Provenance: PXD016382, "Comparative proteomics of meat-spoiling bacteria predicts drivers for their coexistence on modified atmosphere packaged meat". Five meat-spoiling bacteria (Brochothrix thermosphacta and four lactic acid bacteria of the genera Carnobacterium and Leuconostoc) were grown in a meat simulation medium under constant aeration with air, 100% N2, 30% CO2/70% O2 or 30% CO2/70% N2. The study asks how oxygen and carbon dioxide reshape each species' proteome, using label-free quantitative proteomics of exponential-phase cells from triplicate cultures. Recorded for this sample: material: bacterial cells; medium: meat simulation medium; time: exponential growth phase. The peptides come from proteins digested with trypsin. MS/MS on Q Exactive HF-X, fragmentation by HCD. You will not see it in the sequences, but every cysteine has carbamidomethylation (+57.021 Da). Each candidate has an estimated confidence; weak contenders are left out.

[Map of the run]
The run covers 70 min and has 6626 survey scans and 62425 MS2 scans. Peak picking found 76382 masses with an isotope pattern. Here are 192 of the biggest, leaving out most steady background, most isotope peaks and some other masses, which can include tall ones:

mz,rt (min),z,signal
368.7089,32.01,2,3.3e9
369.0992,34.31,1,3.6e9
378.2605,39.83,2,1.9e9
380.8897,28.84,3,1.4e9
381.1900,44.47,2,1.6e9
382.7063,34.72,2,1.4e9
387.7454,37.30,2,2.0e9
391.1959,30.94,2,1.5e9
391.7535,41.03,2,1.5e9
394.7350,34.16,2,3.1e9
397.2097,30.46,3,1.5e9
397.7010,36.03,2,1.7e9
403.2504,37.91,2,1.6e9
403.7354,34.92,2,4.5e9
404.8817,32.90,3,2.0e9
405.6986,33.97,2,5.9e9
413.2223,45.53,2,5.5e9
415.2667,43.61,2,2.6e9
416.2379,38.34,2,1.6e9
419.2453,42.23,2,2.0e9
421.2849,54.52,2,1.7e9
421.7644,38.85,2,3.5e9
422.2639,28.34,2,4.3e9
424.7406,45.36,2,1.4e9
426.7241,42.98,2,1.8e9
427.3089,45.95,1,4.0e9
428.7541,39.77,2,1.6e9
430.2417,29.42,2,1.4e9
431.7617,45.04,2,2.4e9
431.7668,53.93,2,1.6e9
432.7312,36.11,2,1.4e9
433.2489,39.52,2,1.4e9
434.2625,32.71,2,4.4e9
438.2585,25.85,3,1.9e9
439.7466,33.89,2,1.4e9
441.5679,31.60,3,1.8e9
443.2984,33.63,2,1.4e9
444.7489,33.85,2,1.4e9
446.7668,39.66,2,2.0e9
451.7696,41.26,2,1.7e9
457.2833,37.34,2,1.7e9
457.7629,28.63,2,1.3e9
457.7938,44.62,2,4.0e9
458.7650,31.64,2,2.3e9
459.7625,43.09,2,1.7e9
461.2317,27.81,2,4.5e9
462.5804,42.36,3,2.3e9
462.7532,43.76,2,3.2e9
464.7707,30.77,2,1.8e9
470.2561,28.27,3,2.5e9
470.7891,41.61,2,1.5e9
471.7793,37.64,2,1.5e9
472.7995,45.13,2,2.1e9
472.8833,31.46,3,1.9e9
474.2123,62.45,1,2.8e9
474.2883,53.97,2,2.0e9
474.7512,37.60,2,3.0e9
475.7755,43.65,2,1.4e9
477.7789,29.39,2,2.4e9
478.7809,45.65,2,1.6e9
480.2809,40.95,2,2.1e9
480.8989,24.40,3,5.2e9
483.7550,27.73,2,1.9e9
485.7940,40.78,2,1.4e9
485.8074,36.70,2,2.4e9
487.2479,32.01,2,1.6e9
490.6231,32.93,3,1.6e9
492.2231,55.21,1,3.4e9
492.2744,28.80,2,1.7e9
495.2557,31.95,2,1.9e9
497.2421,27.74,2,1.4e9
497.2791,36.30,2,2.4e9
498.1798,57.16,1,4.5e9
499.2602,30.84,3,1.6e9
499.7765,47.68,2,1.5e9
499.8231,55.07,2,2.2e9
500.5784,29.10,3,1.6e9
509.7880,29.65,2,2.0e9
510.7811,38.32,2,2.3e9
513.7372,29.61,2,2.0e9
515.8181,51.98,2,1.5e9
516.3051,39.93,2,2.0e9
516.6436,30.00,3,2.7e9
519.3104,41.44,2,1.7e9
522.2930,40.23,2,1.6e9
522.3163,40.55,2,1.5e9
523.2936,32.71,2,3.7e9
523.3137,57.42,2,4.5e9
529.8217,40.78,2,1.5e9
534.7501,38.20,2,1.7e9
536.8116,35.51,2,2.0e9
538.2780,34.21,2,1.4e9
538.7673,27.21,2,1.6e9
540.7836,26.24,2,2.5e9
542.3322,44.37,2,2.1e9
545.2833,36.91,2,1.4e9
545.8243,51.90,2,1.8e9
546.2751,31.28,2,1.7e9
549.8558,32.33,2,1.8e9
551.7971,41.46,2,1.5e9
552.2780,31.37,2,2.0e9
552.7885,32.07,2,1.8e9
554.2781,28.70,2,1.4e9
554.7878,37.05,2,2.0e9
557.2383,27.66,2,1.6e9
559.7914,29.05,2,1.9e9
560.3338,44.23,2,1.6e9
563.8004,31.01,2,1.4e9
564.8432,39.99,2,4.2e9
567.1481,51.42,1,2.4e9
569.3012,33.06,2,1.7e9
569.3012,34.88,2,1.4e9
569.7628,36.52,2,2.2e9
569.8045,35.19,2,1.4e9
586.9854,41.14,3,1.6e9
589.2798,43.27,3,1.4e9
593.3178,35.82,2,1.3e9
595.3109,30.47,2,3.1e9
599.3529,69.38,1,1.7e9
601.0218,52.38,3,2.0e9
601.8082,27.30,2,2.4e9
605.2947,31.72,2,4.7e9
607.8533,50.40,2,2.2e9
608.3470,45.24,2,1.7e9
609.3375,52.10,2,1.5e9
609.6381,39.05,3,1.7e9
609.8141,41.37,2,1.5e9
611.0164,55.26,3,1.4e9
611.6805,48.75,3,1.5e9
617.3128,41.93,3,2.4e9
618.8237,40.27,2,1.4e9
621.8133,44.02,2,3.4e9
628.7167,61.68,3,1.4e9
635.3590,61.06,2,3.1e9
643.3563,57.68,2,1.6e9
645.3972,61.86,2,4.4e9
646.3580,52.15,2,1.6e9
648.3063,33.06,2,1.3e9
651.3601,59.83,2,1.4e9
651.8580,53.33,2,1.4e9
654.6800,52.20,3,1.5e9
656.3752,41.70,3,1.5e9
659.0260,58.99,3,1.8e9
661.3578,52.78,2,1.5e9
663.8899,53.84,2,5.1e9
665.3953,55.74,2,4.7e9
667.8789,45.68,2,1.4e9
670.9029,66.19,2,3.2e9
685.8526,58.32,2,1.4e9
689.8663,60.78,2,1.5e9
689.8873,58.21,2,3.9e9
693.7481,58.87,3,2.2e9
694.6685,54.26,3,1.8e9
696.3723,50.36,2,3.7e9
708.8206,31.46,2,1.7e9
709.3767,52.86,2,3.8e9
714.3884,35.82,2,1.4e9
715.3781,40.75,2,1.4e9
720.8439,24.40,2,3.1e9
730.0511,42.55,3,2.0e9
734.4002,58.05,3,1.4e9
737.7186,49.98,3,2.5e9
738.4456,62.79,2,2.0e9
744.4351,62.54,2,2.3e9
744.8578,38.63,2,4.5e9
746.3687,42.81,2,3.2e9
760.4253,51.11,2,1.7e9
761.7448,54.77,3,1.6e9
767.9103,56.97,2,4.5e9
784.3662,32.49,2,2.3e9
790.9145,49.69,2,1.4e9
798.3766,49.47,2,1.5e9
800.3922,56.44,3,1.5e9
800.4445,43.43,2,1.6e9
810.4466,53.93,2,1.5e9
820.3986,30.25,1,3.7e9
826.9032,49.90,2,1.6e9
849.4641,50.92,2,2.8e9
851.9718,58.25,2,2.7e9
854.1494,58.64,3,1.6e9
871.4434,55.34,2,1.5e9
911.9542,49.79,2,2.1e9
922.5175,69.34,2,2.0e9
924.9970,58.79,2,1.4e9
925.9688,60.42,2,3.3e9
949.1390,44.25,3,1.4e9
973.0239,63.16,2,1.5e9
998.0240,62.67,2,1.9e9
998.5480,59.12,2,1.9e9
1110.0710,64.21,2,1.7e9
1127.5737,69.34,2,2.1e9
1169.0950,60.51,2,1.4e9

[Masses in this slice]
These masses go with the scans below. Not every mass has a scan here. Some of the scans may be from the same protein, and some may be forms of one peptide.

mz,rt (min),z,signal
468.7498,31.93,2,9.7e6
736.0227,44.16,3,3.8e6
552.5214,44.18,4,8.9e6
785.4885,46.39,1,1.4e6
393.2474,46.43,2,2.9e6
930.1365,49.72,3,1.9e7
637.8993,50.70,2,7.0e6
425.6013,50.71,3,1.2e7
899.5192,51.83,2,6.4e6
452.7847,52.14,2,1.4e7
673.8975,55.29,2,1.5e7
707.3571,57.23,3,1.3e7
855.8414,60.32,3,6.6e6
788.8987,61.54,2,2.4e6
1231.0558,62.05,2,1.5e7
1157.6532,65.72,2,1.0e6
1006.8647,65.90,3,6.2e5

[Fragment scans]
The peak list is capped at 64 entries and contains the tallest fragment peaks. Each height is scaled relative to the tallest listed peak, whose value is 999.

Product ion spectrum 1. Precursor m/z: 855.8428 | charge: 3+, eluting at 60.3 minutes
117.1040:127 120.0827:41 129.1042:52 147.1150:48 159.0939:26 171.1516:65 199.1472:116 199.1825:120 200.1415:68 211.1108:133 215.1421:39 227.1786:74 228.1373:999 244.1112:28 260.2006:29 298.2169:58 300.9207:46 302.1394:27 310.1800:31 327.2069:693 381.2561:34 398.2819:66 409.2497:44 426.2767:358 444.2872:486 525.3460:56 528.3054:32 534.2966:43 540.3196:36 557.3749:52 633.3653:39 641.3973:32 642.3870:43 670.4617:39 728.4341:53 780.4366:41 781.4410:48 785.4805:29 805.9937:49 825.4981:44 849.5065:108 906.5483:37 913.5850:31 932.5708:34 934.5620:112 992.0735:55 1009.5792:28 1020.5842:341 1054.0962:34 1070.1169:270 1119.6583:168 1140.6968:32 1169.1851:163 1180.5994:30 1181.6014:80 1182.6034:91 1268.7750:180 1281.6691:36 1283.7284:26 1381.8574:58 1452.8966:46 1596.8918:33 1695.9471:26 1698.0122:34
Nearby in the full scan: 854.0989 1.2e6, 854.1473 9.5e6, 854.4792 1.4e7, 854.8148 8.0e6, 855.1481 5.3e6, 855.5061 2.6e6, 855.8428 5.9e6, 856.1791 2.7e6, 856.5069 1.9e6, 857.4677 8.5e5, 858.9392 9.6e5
Peptide call: VQVVVGDGLSSAAIGANIKDIIPSIK with an M+1 precursor
Certainty: confident
Protein: Ethanolamine ammonia-lyase small subunit (eutC, A0AAW9JZT4)
Assigned peaks:
- y1, 147.1150
- y2, 260.2006
- y4, 444.2872
- y5, 557.3749
- y6, 670.4617
- y7, 785.4805
- y8, 913.5850
- y12, 1268.7750
- y13, 1381.8574
- y14, 1452.8966
- y16^2+, 805.9937
- y17, 1698.0122
- y17^2+, 849.5065
- y19^2+, 934.5620
- y20^2+, 992.0735
- y21^2+, 1020.5842
- y22^2+, 1070.1169
- y23^2+, 1119.6583
- y24^2+, 1169.1851
- b2, 228.1373
- b3, 327.2069
- b4, 426.2767
- b5, 525.3460
- y1-H2O, 129.1042
- b2-NH3, 211.1108
- b3-NH3, 310.1800
- b4-NH3, 409.2497
- a2, 200.1415
- a4, 398.2819
- VV-CO internal, 171.1516
- VV internal, 199.1472
- II-CO internal, 199.1825
- II internal, 227.1786
- VVV internal, 298.2169

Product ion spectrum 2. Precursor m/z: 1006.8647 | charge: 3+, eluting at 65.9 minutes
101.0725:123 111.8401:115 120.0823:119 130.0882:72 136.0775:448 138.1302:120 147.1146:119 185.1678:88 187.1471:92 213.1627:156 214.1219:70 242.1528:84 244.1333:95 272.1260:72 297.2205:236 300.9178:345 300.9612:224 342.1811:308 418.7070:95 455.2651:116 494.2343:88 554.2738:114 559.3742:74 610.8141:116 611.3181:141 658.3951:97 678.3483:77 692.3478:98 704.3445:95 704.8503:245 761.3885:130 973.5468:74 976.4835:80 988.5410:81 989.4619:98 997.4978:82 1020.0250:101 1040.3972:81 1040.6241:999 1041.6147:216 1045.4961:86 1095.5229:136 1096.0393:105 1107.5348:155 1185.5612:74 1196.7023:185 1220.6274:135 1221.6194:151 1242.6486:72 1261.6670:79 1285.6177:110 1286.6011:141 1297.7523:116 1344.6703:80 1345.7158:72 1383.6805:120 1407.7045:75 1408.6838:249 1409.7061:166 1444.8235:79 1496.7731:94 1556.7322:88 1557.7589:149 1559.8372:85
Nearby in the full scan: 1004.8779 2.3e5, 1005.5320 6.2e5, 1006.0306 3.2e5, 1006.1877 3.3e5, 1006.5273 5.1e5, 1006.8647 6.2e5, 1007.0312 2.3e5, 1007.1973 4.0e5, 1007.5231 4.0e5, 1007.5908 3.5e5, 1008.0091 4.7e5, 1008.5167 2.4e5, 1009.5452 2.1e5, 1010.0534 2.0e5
Peptide call: LFGHDVQFYLYLLPYVM[Oxidation]EN[Deamidated]GNVQLK with an M+1 precursor
Certainty: probable
Protein: YpmS family protein (RAK27_17815, A0AAW9K750)
Assigned peaks:
- y1, 147.1146
- y6, 658.3951
- y12, 1408.6838
- y12^2+, 704.8503
- y13^2+, 761.3885
- b9, 1107.5348
- b9^2+, 554.2738
- b10, 1220.6274
- b10^2+, 610.8141
- b11, 1383.6805
- b11^2+, 692.3478
- b12, 1496.7731
- y1-NH3, 130.0882
- NVQ internal, 342.1811
- NVQL internal, 455.2651
- imm. Q, 101.0725
- imm. F, 120.0823
- imm. Y, 136.0775
- b10^2+ M+1, 611.3181

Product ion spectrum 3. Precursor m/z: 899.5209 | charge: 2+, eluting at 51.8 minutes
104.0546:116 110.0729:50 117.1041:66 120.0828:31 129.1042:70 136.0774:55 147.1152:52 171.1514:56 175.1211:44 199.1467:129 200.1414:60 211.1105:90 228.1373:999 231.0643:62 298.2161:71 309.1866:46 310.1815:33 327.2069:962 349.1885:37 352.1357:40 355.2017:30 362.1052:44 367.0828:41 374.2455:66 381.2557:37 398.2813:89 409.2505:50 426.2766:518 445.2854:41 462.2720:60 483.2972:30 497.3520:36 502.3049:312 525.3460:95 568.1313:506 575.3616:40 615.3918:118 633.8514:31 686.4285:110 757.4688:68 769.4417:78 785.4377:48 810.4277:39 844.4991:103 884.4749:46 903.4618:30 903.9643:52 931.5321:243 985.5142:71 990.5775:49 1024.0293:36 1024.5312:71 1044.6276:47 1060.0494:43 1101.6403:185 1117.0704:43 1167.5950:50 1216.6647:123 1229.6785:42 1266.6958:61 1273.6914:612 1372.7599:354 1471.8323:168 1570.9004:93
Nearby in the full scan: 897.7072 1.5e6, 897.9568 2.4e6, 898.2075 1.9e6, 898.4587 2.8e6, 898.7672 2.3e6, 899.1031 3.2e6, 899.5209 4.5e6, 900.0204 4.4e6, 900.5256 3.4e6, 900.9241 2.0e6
Peptide call: VQVVVGDGLSSAAIGANIK
Certainty: confident
Protein: Ethanolamine ammonia-lyase small subunit (eutC, A0AAW9JZT4)
Assigned peaks:
- y1, 147.1152
- y3, 374.2455
- y4, 445.2854
- y5, 502.3049
- y6, 615.3918
- y7, 686.4285
- y8, 757.4688
- y9, 844.4991
- y10, 931.5321
- y11, 1044.6276
- y12, 1101.6403
- y13, 1216.6647
- y14, 1273.6914
- y15, 1372.7599
- y16, 1471.8323
- y17, 1570.9004
- b2, 228.1373
- b3, 327.2069
- b4, 426.2766
- b5, 525.3460
- y1-H2O, 129.1042
- b2-NH3, 211.1105
- b3-NH3, 310.1815
- b4-NH3, 409.2505
- a2, 200.1414
- a4, 398.2813
- a5, 497.3520
- VV-CO internal, 171.1514
- VV internal, 199.1467
- VVV internal, 298.2161

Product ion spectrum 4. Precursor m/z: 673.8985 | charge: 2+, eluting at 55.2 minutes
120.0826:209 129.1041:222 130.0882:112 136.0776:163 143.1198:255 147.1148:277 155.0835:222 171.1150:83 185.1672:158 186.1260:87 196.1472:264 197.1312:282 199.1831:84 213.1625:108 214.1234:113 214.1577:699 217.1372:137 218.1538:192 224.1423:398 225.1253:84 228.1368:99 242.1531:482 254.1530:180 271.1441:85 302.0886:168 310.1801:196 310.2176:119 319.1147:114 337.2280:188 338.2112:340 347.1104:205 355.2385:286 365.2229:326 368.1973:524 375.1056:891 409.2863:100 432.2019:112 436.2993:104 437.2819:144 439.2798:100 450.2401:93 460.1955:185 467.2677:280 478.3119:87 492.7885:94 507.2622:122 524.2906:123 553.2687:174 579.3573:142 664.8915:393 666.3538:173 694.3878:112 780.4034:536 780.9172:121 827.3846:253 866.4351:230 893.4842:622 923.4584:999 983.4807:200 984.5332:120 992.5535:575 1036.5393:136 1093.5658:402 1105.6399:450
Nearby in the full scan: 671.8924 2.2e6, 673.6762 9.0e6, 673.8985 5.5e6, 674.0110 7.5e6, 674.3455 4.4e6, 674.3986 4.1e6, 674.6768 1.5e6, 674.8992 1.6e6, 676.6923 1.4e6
Peptide call: QLIVLNLNEYK
Certainty: confident
Protein: YpmS family protein (RAK27_17815, A0AAW9K750)
Assigned peaks:
- y1, 147.1148
- y2, 310.1801
- y4, 553.2687
- y5, 666.3538
- y6, 780.4034
- y7, 893.4842
- y8, 992.5535
- y9, 1105.6399
- b2, 242.1531
- b3, 355.2385
- y1-H2O, 129.1041
- y1-NH3, 130.0882
- b2-H2O, 224.1423
- b2-NH3, 225.1253
- b3-H2O, 337.2280
- b3-NH3, 338.2112
- b4-H2O, 436.2993
- b4-NH3, 437.2819
- a2, 214.1577
- precursor-H2O^2+, 664.8915
- IV-CO internal, 185.1672
- IV internal, 213.1625
- LN internal, 228.1368
- imm. Y, 136.0776

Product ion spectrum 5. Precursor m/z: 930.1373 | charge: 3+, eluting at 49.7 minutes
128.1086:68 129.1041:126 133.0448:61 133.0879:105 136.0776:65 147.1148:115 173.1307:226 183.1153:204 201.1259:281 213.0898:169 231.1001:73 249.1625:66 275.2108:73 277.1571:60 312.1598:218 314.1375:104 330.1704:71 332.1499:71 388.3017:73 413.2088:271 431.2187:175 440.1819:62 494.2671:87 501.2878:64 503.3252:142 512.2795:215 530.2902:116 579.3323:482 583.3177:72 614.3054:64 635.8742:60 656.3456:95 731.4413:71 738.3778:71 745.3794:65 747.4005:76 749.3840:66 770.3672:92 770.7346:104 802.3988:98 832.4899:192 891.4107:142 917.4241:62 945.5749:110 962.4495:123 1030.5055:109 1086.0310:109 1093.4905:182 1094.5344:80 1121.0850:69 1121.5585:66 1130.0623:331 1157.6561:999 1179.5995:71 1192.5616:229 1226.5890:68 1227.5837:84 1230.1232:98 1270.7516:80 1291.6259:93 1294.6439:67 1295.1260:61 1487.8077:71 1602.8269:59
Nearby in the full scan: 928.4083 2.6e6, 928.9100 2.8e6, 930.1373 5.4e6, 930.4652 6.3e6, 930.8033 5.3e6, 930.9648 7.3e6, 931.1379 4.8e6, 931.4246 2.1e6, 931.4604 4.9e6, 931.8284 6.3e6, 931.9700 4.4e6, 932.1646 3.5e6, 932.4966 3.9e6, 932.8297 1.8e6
Peptide call: VTETVAQNDVEDGCIPDITEVDIKK
Certainty: confident
Protein: Ethanolamine ammonia-lyase small subunit (eutC, A0AAW9JZT4)
Assigned peaks:
- y1, 147.1148
- y2, 275.2108
- y3, 388.3017
- y4, 503.3252
- y6, 731.4413
- y7, 832.4899
- y8, 945.5749
- y10, 1157.6561
- y10^2+, 579.3323
- y11, 1270.7516
- y11^2+, 635.8742
- y13, 1487.8077
- y14, 1602.8269
- y18^2+, 1030.5055
- y19^2+, 1094.5344
- y20^2+, 1130.0623
- y21^2+, 1179.5995
- y22^2+, 1230.1232
- y23^2+, 1294.6439
- b2, 201.1259
- b3, 330.1704
- b4, 431.2187
- b5, 530.2902
- y1-H2O, 129.1041
- y19-NH3^2+, 1086.0310
- b2-H2O, 183.1153
- b3-H2O, 312.1598
- b4-H2O, 413.2088
- b5-H2O, 512.2795
- b6-H2O, 583.3177
- a2, 173.1307
- PD internal, 213.0898
- TE internal, 231.1001
- TET-H2O internal, 314.1375
- TET internal, 332.1499
- imm. C(cam), 133.0448

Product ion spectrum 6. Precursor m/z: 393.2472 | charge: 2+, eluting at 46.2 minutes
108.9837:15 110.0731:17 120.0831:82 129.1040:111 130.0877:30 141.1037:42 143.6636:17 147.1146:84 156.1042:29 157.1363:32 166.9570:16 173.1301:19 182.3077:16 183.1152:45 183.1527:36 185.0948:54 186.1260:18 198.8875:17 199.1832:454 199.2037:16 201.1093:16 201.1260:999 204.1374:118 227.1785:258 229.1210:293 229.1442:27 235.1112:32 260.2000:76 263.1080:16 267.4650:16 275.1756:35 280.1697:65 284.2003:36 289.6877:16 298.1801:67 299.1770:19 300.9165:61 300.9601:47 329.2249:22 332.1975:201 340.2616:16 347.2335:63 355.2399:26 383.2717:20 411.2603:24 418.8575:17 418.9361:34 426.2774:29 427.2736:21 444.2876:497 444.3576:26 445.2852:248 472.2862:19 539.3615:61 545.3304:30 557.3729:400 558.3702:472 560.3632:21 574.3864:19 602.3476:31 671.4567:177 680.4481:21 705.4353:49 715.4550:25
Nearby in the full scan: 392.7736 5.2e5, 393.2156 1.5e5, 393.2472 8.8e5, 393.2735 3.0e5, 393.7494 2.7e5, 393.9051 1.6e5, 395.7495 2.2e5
Peptide call: DIIPSIK
Certainty: probable
Protein: Ethanolamine ammonia-lyase small subunit (eutC, A0AAW9JZT4)
Assigned peaks:
- y1, 147.1146
- y2, 260.2000
- y3, 347.2335
- y4, 444.2876
- y5, 557.3729
- b2, 229.1210
- y1-H2O, 129.1040
- y1-NH3, 130.0877
- y3-H2O, 329.2249
- y4-H2O, 426.2774
- y5-H2O, 539.3615
- a2, 201.1260
- PS internal, 185.0948
- II-CO internal, 199.1832
- II internal, 227.1785
- IPS-H2O internal, 280.1697
- IPS internal, 298.1801

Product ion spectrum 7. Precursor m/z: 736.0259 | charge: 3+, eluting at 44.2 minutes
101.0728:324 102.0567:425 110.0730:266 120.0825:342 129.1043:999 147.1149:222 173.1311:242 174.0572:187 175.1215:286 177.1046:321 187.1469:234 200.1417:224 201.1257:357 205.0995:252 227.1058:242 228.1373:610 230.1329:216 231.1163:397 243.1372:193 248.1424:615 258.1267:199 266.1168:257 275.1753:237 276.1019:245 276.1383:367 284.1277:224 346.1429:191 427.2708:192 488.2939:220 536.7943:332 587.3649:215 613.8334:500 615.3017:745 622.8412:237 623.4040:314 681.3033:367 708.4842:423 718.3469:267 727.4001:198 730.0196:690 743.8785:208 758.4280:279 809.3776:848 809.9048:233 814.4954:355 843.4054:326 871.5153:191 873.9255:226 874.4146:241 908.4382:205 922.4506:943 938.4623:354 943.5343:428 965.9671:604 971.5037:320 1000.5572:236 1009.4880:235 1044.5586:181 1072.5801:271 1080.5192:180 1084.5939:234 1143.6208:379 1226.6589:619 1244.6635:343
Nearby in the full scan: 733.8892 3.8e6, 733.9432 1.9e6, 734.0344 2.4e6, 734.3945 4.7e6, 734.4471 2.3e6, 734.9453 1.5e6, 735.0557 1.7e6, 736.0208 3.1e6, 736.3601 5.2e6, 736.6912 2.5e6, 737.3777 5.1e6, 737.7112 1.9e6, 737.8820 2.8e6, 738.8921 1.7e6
Peptide call: QFSPEMCEIIKDNTTHGAK
Certainty: confident
Protein: Ethanolamine ammonia-lyase small subunit (eutC, A0AAW9JZT4)
Assigned peaks:
- y1, 147.1149
- y3, 275.1753
- y8, 843.4054
- y9, 971.5037
- y10, 1084.5939
- y13^2+, 743.8785
- y15^2+, 873.9255
- y16^2+, 922.4506
- y16^3+, 615.3017
- y17^2+, 965.9671
- b2, 276.1383
- y1-H2O, 129.1043
- y2-H2O, 200.1417
- y2-NH3, 201.1257
- b2-H2O, 258.1267
- b3-NH3, 346.1429
- a1, 101.0728
- a2, 248.1424
- precursor-H2O^3+, 730.0196
- imm. E, 102.0567
- imm. H, 110.0730
- imm. F, 120.0825

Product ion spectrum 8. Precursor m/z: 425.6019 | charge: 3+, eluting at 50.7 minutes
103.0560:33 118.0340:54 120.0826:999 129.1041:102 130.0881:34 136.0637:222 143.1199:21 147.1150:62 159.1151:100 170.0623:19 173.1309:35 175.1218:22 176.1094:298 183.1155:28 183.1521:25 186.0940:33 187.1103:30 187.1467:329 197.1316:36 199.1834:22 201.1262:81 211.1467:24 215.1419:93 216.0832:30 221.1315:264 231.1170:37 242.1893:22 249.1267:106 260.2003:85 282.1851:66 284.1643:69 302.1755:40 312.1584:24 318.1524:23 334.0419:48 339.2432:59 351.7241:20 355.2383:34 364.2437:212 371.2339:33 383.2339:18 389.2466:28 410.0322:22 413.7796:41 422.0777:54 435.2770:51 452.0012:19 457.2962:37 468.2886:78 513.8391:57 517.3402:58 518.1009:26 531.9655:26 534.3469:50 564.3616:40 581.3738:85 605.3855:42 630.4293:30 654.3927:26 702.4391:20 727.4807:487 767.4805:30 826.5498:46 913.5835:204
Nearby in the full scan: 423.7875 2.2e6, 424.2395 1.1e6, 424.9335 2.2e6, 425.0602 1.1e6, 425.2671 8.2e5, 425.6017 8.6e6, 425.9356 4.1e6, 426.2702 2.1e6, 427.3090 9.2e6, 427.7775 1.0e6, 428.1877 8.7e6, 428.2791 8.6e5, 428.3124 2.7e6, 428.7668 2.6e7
Peptide call: FTISVPLKEIK
Certainty: confident
Protein: YpmS family protein (RAK27_17815, A0AAW9K750)
Assigned peaks:
- y1, 147.1150
- y2, 260.2003
- y3, 389.2466
- y4, 517.3402
- y5, 630.4293
- y6, 727.4807
- y6^2+, 364.2437
- y7, 826.5498
- y7^2+, 413.7796
- y8, 913.5835
- y8^2+, 457.2962
- y9^2+, 513.8391
- y10^2+, 564.3616
- b2, 249.1267
- y1-H2O, 129.1041
- y1-NH3, 130.0881
- y3-H2O, 371.2339
- y6-H2O^2+, 355.2383
- b2-H2O, 231.1170
- a2, 221.1315
- SV-CO internal, 159.1151
- IS-CO internal, 173.1309
- IS-H2O internal, 183.1155
- PL-CO internal, 183.1521
- SV internal, 187.1103
- TI-CO internal, 187.1467
- VP internal, 197.1316
- IS internal, 201.1262
- PL internal, 211.1467
- TI internal, 215.1419
- SVP internal, 284.1643
- TIS internal, 302.1755
- PLK internal, 339.2432
- PLKE internal, 468.2886
- PLKEI internal, 581.3738
- imm. F, 120.0826
Looks chimeric with: IKTDIPAVFIR [z=3] - y1 175.1218, b2 242.1893, y3 435.2770, y4 534.3469, y5 605.3855, y6 702.4391

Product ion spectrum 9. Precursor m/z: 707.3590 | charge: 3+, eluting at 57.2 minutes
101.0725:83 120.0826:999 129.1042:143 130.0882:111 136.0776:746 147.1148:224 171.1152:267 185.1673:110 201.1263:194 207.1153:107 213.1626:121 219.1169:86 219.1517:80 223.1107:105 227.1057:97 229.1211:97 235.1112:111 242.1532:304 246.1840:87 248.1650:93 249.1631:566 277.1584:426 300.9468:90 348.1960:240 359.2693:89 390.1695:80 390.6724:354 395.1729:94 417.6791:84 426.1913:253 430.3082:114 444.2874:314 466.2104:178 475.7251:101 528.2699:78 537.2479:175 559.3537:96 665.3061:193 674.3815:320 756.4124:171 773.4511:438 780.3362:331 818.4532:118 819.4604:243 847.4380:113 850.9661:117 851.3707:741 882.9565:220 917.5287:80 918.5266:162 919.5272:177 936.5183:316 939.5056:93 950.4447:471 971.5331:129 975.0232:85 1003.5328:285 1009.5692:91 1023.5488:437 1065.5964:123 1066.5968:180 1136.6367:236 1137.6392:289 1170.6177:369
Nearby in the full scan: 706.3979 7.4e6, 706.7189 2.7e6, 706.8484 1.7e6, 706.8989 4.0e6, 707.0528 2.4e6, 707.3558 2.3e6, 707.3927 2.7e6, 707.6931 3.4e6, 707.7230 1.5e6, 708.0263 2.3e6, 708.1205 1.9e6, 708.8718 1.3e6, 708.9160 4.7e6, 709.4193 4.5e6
Peptide call: ADHAAAQDAVFSYVDEALVK
Certainty: confident
Protein: Ethanolamine ammonia-lyase small subunit (eutC, A0AAW9JZT4)
Assigned peaks:
- y1, 147.1148
- y2, 246.1840
- y3, 359.2693
- y4, 430.3082
- y5, 559.3537
- y6, 674.3815
- y7, 773.4511
- y8, 936.5183
- y9, 1023.5488
- y10, 1170.6177
- b4, 395.1729
- b5, 466.2104
- b6, 537.2479
- b7, 665.3061
- b8, 780.3362
- b8^2+, 390.6724
- b9, 851.3707
- b9^2+, 426.1913
- b10, 950.4447
- b10^2+, 475.7251
- y1-H2O, 129.1042
- y1-NH3, 130.0882
- b9-NH3^2+, 417.6791
- AV internal, 171.1152
- LV-CO internal, 185.1673
- FS-CO internal, 207.1153
- LV internal, 213.1626
- FS internal, 235.1112
- imm. Q, 101.0725
- imm. F, 120.0826
- imm. Y, 136.0776
Looks chimeric with: YLAFVCLTPVTK [z=2] - y2 248.1650, b2 277.1584, b3 348.1960, y4 444.2874, y7 818.4532, y8 917.5287

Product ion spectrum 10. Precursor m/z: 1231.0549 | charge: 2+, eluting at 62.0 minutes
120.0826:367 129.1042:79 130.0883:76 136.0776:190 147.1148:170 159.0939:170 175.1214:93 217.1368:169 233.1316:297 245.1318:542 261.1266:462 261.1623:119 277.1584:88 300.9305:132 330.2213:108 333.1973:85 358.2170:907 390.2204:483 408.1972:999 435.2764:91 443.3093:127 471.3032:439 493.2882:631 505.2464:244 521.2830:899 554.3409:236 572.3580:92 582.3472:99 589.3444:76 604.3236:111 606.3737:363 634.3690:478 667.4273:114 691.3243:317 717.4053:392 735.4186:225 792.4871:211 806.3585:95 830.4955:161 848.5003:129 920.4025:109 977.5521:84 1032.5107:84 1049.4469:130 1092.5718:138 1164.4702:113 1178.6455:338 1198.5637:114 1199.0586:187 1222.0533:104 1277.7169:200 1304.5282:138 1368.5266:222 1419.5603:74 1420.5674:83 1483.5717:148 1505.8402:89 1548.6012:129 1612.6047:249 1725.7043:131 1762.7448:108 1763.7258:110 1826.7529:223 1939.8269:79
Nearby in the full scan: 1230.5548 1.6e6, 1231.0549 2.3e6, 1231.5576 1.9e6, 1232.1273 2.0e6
Peptide call: not identified

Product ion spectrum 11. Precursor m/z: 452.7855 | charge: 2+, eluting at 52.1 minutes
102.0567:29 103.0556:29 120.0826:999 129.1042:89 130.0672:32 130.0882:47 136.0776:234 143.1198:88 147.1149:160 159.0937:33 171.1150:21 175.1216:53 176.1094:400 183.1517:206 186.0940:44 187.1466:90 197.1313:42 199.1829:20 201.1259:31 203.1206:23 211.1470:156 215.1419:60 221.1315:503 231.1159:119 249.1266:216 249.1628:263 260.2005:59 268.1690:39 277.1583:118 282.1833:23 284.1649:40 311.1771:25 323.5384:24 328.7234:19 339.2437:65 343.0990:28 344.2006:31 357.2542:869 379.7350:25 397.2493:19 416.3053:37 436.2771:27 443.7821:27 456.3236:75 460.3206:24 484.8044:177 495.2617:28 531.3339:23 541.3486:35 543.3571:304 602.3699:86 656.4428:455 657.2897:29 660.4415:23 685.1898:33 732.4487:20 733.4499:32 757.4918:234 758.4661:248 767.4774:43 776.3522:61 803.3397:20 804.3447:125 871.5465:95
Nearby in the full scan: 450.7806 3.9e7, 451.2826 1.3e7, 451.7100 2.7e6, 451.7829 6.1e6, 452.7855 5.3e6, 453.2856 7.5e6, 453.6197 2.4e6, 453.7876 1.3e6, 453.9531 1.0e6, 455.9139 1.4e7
Against scan 8, this peptide measures about 370.23 Da lighter. The peaks in common include scan 8's b2, y1 and y2. Shifted by that mass, divided by the ion's charge: that scan's y6 to 357.2542 (y3 here), y7 to 456.3236 (y4 here), y8 to 543.3571 (y5 here), y9^2+ to 328.7234 (y6^2+ here).
Peptide call: FTISVPLK
Certainty: confident
Protein: YpmS family protein (RAK27_17815, A0AAW9K750)
Assigned peaks:
- y1, 147.1149
- y2, 260.2005
- y3, 357.2542
- y4, 456.3236
- y5, 543.3571
- y6, 656.4428
- y6^2+, 328.7234
- y7, 757.4918
- b2, 249.1266
- y1-H2O, 129.1042
- y1-NH3, 130.0882
- y3-H2O, 339.2437
- b2-H2O, 231.1159
- b3-H2O, 344.2006
- a2, 221.1315
- precursor-H2O^2+, 443.7821
- PL-CO internal, 183.1517
- TI-CO internal, 187.1466
- VP internal, 197.1313
- IS internal, 201.1259
- PL internal, 211.1470
- TI internal, 215.1419
- SVP internal, 284.1649
- ISVP internal, 397.2493
- imm. F, 120.0826
Looks chimeric with: YIIPLGVADIKR [z=3] - y1 175.1216, b2 277.1583, y3 416.3053, y4 531.3339, y5 602.3699, y7 758.4661, y8 871.5465

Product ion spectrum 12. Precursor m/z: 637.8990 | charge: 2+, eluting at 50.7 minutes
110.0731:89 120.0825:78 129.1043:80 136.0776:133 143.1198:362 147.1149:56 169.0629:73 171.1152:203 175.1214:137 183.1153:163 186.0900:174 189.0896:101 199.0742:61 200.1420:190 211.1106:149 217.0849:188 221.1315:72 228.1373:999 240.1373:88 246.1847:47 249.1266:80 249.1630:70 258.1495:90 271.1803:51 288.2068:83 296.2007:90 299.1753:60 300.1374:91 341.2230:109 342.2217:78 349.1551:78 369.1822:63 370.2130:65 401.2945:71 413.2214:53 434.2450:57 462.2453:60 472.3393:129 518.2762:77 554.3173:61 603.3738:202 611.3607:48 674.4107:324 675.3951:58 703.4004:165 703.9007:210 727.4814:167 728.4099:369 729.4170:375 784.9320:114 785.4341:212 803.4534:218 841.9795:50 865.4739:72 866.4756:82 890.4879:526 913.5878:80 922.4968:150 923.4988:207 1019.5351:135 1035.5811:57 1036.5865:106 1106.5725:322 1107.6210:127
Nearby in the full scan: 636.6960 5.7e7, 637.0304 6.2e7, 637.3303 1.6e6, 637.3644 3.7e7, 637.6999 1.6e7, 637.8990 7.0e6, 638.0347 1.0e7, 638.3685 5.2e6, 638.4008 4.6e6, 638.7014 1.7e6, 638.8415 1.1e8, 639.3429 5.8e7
The same neutral mass as scan 8, at another charge and at about the same time. Shared peaks include that scan's b2, y1, y6 and y8.
Peptide call: FTISVPLKEIK
Certainty: possible
Protein: YpmS family protein (RAK27_17815, A0AAW9K750), if the peptide is right
Assigned peaks:
- y1, 147.1149
- y6, 727.4814
- y8, 913.5878
- b2, 249.1266
- a2, 221.1315
- imm. F, 120.0825

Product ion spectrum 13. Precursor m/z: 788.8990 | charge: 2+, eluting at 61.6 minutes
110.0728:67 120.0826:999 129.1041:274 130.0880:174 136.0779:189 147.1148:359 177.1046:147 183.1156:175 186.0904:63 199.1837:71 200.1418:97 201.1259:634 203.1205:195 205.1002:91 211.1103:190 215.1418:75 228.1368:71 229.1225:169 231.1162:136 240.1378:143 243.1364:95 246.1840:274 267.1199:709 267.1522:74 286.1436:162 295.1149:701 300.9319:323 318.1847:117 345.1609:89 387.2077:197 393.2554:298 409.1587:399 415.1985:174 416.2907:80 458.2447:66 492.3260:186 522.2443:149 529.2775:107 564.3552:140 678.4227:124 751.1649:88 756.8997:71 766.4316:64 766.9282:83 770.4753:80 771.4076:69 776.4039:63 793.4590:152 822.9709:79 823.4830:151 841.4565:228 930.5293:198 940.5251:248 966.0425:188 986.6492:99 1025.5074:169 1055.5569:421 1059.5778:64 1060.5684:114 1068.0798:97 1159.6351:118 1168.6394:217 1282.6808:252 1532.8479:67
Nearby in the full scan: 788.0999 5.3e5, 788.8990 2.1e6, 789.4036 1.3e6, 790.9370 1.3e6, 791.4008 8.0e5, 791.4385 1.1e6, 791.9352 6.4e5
Peptide call: M[Oxidation]FNLDFDSVVFVK
Certainty: confident
Protein: Ethanolamine ammonia-lyase small subunit (eutC, A0AAW9JZT4)
Assigned peaks:
- y1, 147.1148
- y2, 246.1840
- y3, 393.2554
- y4, 492.3260
- y6, 678.4227
- y7, 793.4590
- y8, 940.5251
- y9, 1055.5569
- y10, 1168.6394
- y11, 1282.6808
- b2, 295.1149
- b3, 409.1587
- b4, 522.2443
- y1-H2O, 129.1041
- y1-NH3, 130.0880
- b2-CH4SO, 231.1162
- b3-CH4SO, 345.1609
- b4-CH4SO, 458.2447
- a2, 267.1199
- precursor-CH4SO^2+, 756.8997
- NL-CO internal, 200.1418
- LD-CO internal, 201.1259
- NL internal, 228.1368
- LD internal, 229.1225
- imm. F, 120.0826

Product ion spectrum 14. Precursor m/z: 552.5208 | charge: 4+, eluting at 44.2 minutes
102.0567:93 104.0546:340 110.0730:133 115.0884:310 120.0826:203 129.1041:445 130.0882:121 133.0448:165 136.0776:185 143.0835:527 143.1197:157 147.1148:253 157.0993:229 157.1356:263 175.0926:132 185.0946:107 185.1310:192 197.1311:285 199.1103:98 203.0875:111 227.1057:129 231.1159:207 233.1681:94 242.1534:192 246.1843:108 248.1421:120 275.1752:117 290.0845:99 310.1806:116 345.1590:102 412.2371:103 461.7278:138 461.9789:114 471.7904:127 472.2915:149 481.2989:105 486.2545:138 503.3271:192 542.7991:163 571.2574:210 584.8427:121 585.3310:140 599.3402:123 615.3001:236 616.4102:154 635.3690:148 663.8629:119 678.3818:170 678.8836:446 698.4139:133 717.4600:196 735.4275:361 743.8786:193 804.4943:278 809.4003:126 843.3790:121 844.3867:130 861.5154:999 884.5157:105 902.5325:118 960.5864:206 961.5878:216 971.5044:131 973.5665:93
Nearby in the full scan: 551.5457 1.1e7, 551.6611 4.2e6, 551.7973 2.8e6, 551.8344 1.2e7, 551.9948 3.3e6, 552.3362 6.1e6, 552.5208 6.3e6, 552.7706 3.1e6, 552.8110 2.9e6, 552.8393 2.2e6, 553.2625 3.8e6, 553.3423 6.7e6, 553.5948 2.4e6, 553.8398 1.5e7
Peptide call: QFSPEMCEIIKDNTTHGAK with an M+1 precursor
Certainty: confident
Protein: Ethanolamine ammonia-lyase small subunit (eutC, A0AAW9JZT4)
Assigned peaks:
- y1, 147.1148
- y3, 275.1752
- y4, 412.2371
- y9, 971.5044
- y9^2+, 486.2545
- y10^2+, 542.7991
- y11^2+, 599.3402
- y12^2+, 663.8629
- y13^2+, 743.8786
- y14^2+, 809.4003
- y16^3+, 615.3001
- y16^4+, 461.7278
- y1-H2O, 129.1041
- y1-NH3, 130.0882
- b3-H2O, 345.1590
- b5-H2O, 571.2574
- a2, 248.1421
- imm. E, 102.0567
- imm. M, 104.0546
- imm. H, 110.0730
- imm. F, 120.0826
- imm. C(cam), 133.0448
- y16^4+ M+1, 461.9789

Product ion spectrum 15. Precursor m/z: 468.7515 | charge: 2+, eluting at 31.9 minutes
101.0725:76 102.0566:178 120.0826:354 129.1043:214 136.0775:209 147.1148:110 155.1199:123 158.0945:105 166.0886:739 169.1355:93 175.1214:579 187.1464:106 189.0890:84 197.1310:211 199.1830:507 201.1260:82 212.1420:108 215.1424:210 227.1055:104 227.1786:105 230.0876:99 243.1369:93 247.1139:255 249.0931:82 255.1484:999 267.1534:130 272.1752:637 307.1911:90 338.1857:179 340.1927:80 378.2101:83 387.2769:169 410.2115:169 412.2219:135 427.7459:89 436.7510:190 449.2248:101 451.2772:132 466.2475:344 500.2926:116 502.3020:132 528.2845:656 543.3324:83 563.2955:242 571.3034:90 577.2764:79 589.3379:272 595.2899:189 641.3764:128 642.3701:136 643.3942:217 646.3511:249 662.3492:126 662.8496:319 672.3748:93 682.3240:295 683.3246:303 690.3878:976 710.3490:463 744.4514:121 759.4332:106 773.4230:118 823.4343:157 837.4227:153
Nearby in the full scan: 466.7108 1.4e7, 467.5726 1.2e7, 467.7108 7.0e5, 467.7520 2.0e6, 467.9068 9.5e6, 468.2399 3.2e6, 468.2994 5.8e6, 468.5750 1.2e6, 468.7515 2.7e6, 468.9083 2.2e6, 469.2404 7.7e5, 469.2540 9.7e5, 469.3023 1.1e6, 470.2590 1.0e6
Peptide call: M[Oxidation]ISSDVIR
Certainty: likely
Protein: PadR family transcriptional regulator (RAK27_10020, A0AAW9JRA1), if the peptide is right
Assigned peaks:
- y1, 175.1214
- y3, 387.2769
- y4, 502.3020
- y5, 589.3379
- y1-NH3, 158.0945
- y4-NH3^2+, 243.1369

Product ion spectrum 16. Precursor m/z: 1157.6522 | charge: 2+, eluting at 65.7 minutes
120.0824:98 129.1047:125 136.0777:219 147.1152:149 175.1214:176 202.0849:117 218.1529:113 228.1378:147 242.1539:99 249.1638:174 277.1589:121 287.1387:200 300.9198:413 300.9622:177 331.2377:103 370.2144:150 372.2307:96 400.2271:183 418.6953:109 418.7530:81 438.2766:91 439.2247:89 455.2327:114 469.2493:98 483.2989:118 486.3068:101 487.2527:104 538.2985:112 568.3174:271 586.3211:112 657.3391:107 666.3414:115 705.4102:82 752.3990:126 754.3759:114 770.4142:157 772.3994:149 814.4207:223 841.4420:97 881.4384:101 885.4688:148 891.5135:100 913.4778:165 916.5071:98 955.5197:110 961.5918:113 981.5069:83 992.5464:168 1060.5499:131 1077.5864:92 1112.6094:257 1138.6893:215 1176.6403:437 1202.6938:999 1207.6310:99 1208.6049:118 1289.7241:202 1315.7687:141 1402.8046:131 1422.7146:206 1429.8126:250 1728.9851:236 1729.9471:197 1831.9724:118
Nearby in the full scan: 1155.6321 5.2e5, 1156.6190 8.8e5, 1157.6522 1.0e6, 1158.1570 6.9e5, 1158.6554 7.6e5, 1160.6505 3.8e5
Peptide call: ATNLSVGELNLPITSVM[Oxidation]NLLAK
Certainty: confident
Protein: YpmS family protein (RAK27_17815, A0AAW9K750)
Assigned peaks:
- y1, 147.1152
- y2, 218.1529
- y3, 331.2377
- y6, 705.4102
- y8, 891.5135
- y9, 992.5464
- y11, 1202.6938
- y12, 1315.7687
- y13, 1429.8126
- y16, 1728.9851
- b3, 287.1387
- b4, 400.2271
- b5, 487.2527
- b6, 586.3211
- b8, 772.3994
- b9, 885.4688
- b11, 1112.6094
- y1-H2O, 129.1047
- y11-CH4SO, 1138.6893
- b5-H2O, 469.2493
- b6-H2O, 568.3174
- b8-H2O, 754.3759
- b10-H2O, 981.5069
- a4, 372.2307
- LNLP internal, 438.2766

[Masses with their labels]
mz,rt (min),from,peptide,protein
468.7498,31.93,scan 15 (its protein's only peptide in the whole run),M[Oxidation]ISSDVIR (uncertain),"PadR family transcriptional regulator (A0AAW9JRA1), if the peptide is right (rests on one peptide)"
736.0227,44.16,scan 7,QFSPEMCEIIKDNTTHGAK,eutC
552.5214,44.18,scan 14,QFSPEMCEIIKDNTTHGAK with an M+1 precursor,eutC
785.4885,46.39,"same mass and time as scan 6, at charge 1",DIIPSIK,eutC
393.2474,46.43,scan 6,DIIPSIK,eutC
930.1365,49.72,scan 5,VTETVAQNDVEDGCIPDITEVDIKK,eutC
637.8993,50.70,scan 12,FTISVPLKEIK (uncertain),"YpmS family protein (A0AAW9K750), if the peptide is right"
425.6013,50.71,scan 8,FTISVPLKEIK,YpmS family protein (A0AAW9K750)
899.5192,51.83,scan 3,VQVVVGDGLSSAAIGANIK,eutC
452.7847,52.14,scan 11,FTISVPLK,YpmS family protein (A0AAW9K750)
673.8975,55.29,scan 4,QLIVLNLNEYK,YpmS family protein (A0AAW9K750)
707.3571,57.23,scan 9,ADHAAAQDAVFSYVDEALVK,eutC
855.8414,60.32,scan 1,VQVVVGDGLSSAAIGANIKDIIPSIK with an M+1 precursor,eutC
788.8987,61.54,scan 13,M[Oxidation]FNLDFDSVVFVK,eutC
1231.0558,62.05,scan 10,unknown,-
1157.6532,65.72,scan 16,ATNLSVGELNLPITSVM[Oxidation]NLLAK,YpmS family protein (A0AAW9K750)
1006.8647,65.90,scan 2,LFGHDVQFYLYLLPYVM[Oxidation]EN[Deamidated]GNVQLK with an M+1 precursor,YpmS family protein (A0AAW9K750)

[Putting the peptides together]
- Scans 1, 3, 5, 6, 7, 9, 13 and 14: 7 peptides of Ethanolamine ammonia-lyase small subunit (eutC, A0AAW9JZT4). These scans cover residues 37-61, 104-123, 149-193 and 198-210 of its 303 residues.
- Scans 2, 4, 8, 11 and 16: 5 peptides of YpmS family protein (RAK27_17815, A0AAW9K750). These scans cover residues 108-154, 169-179 and 200-210 of its 211 residues. Scan 12 may belong here too.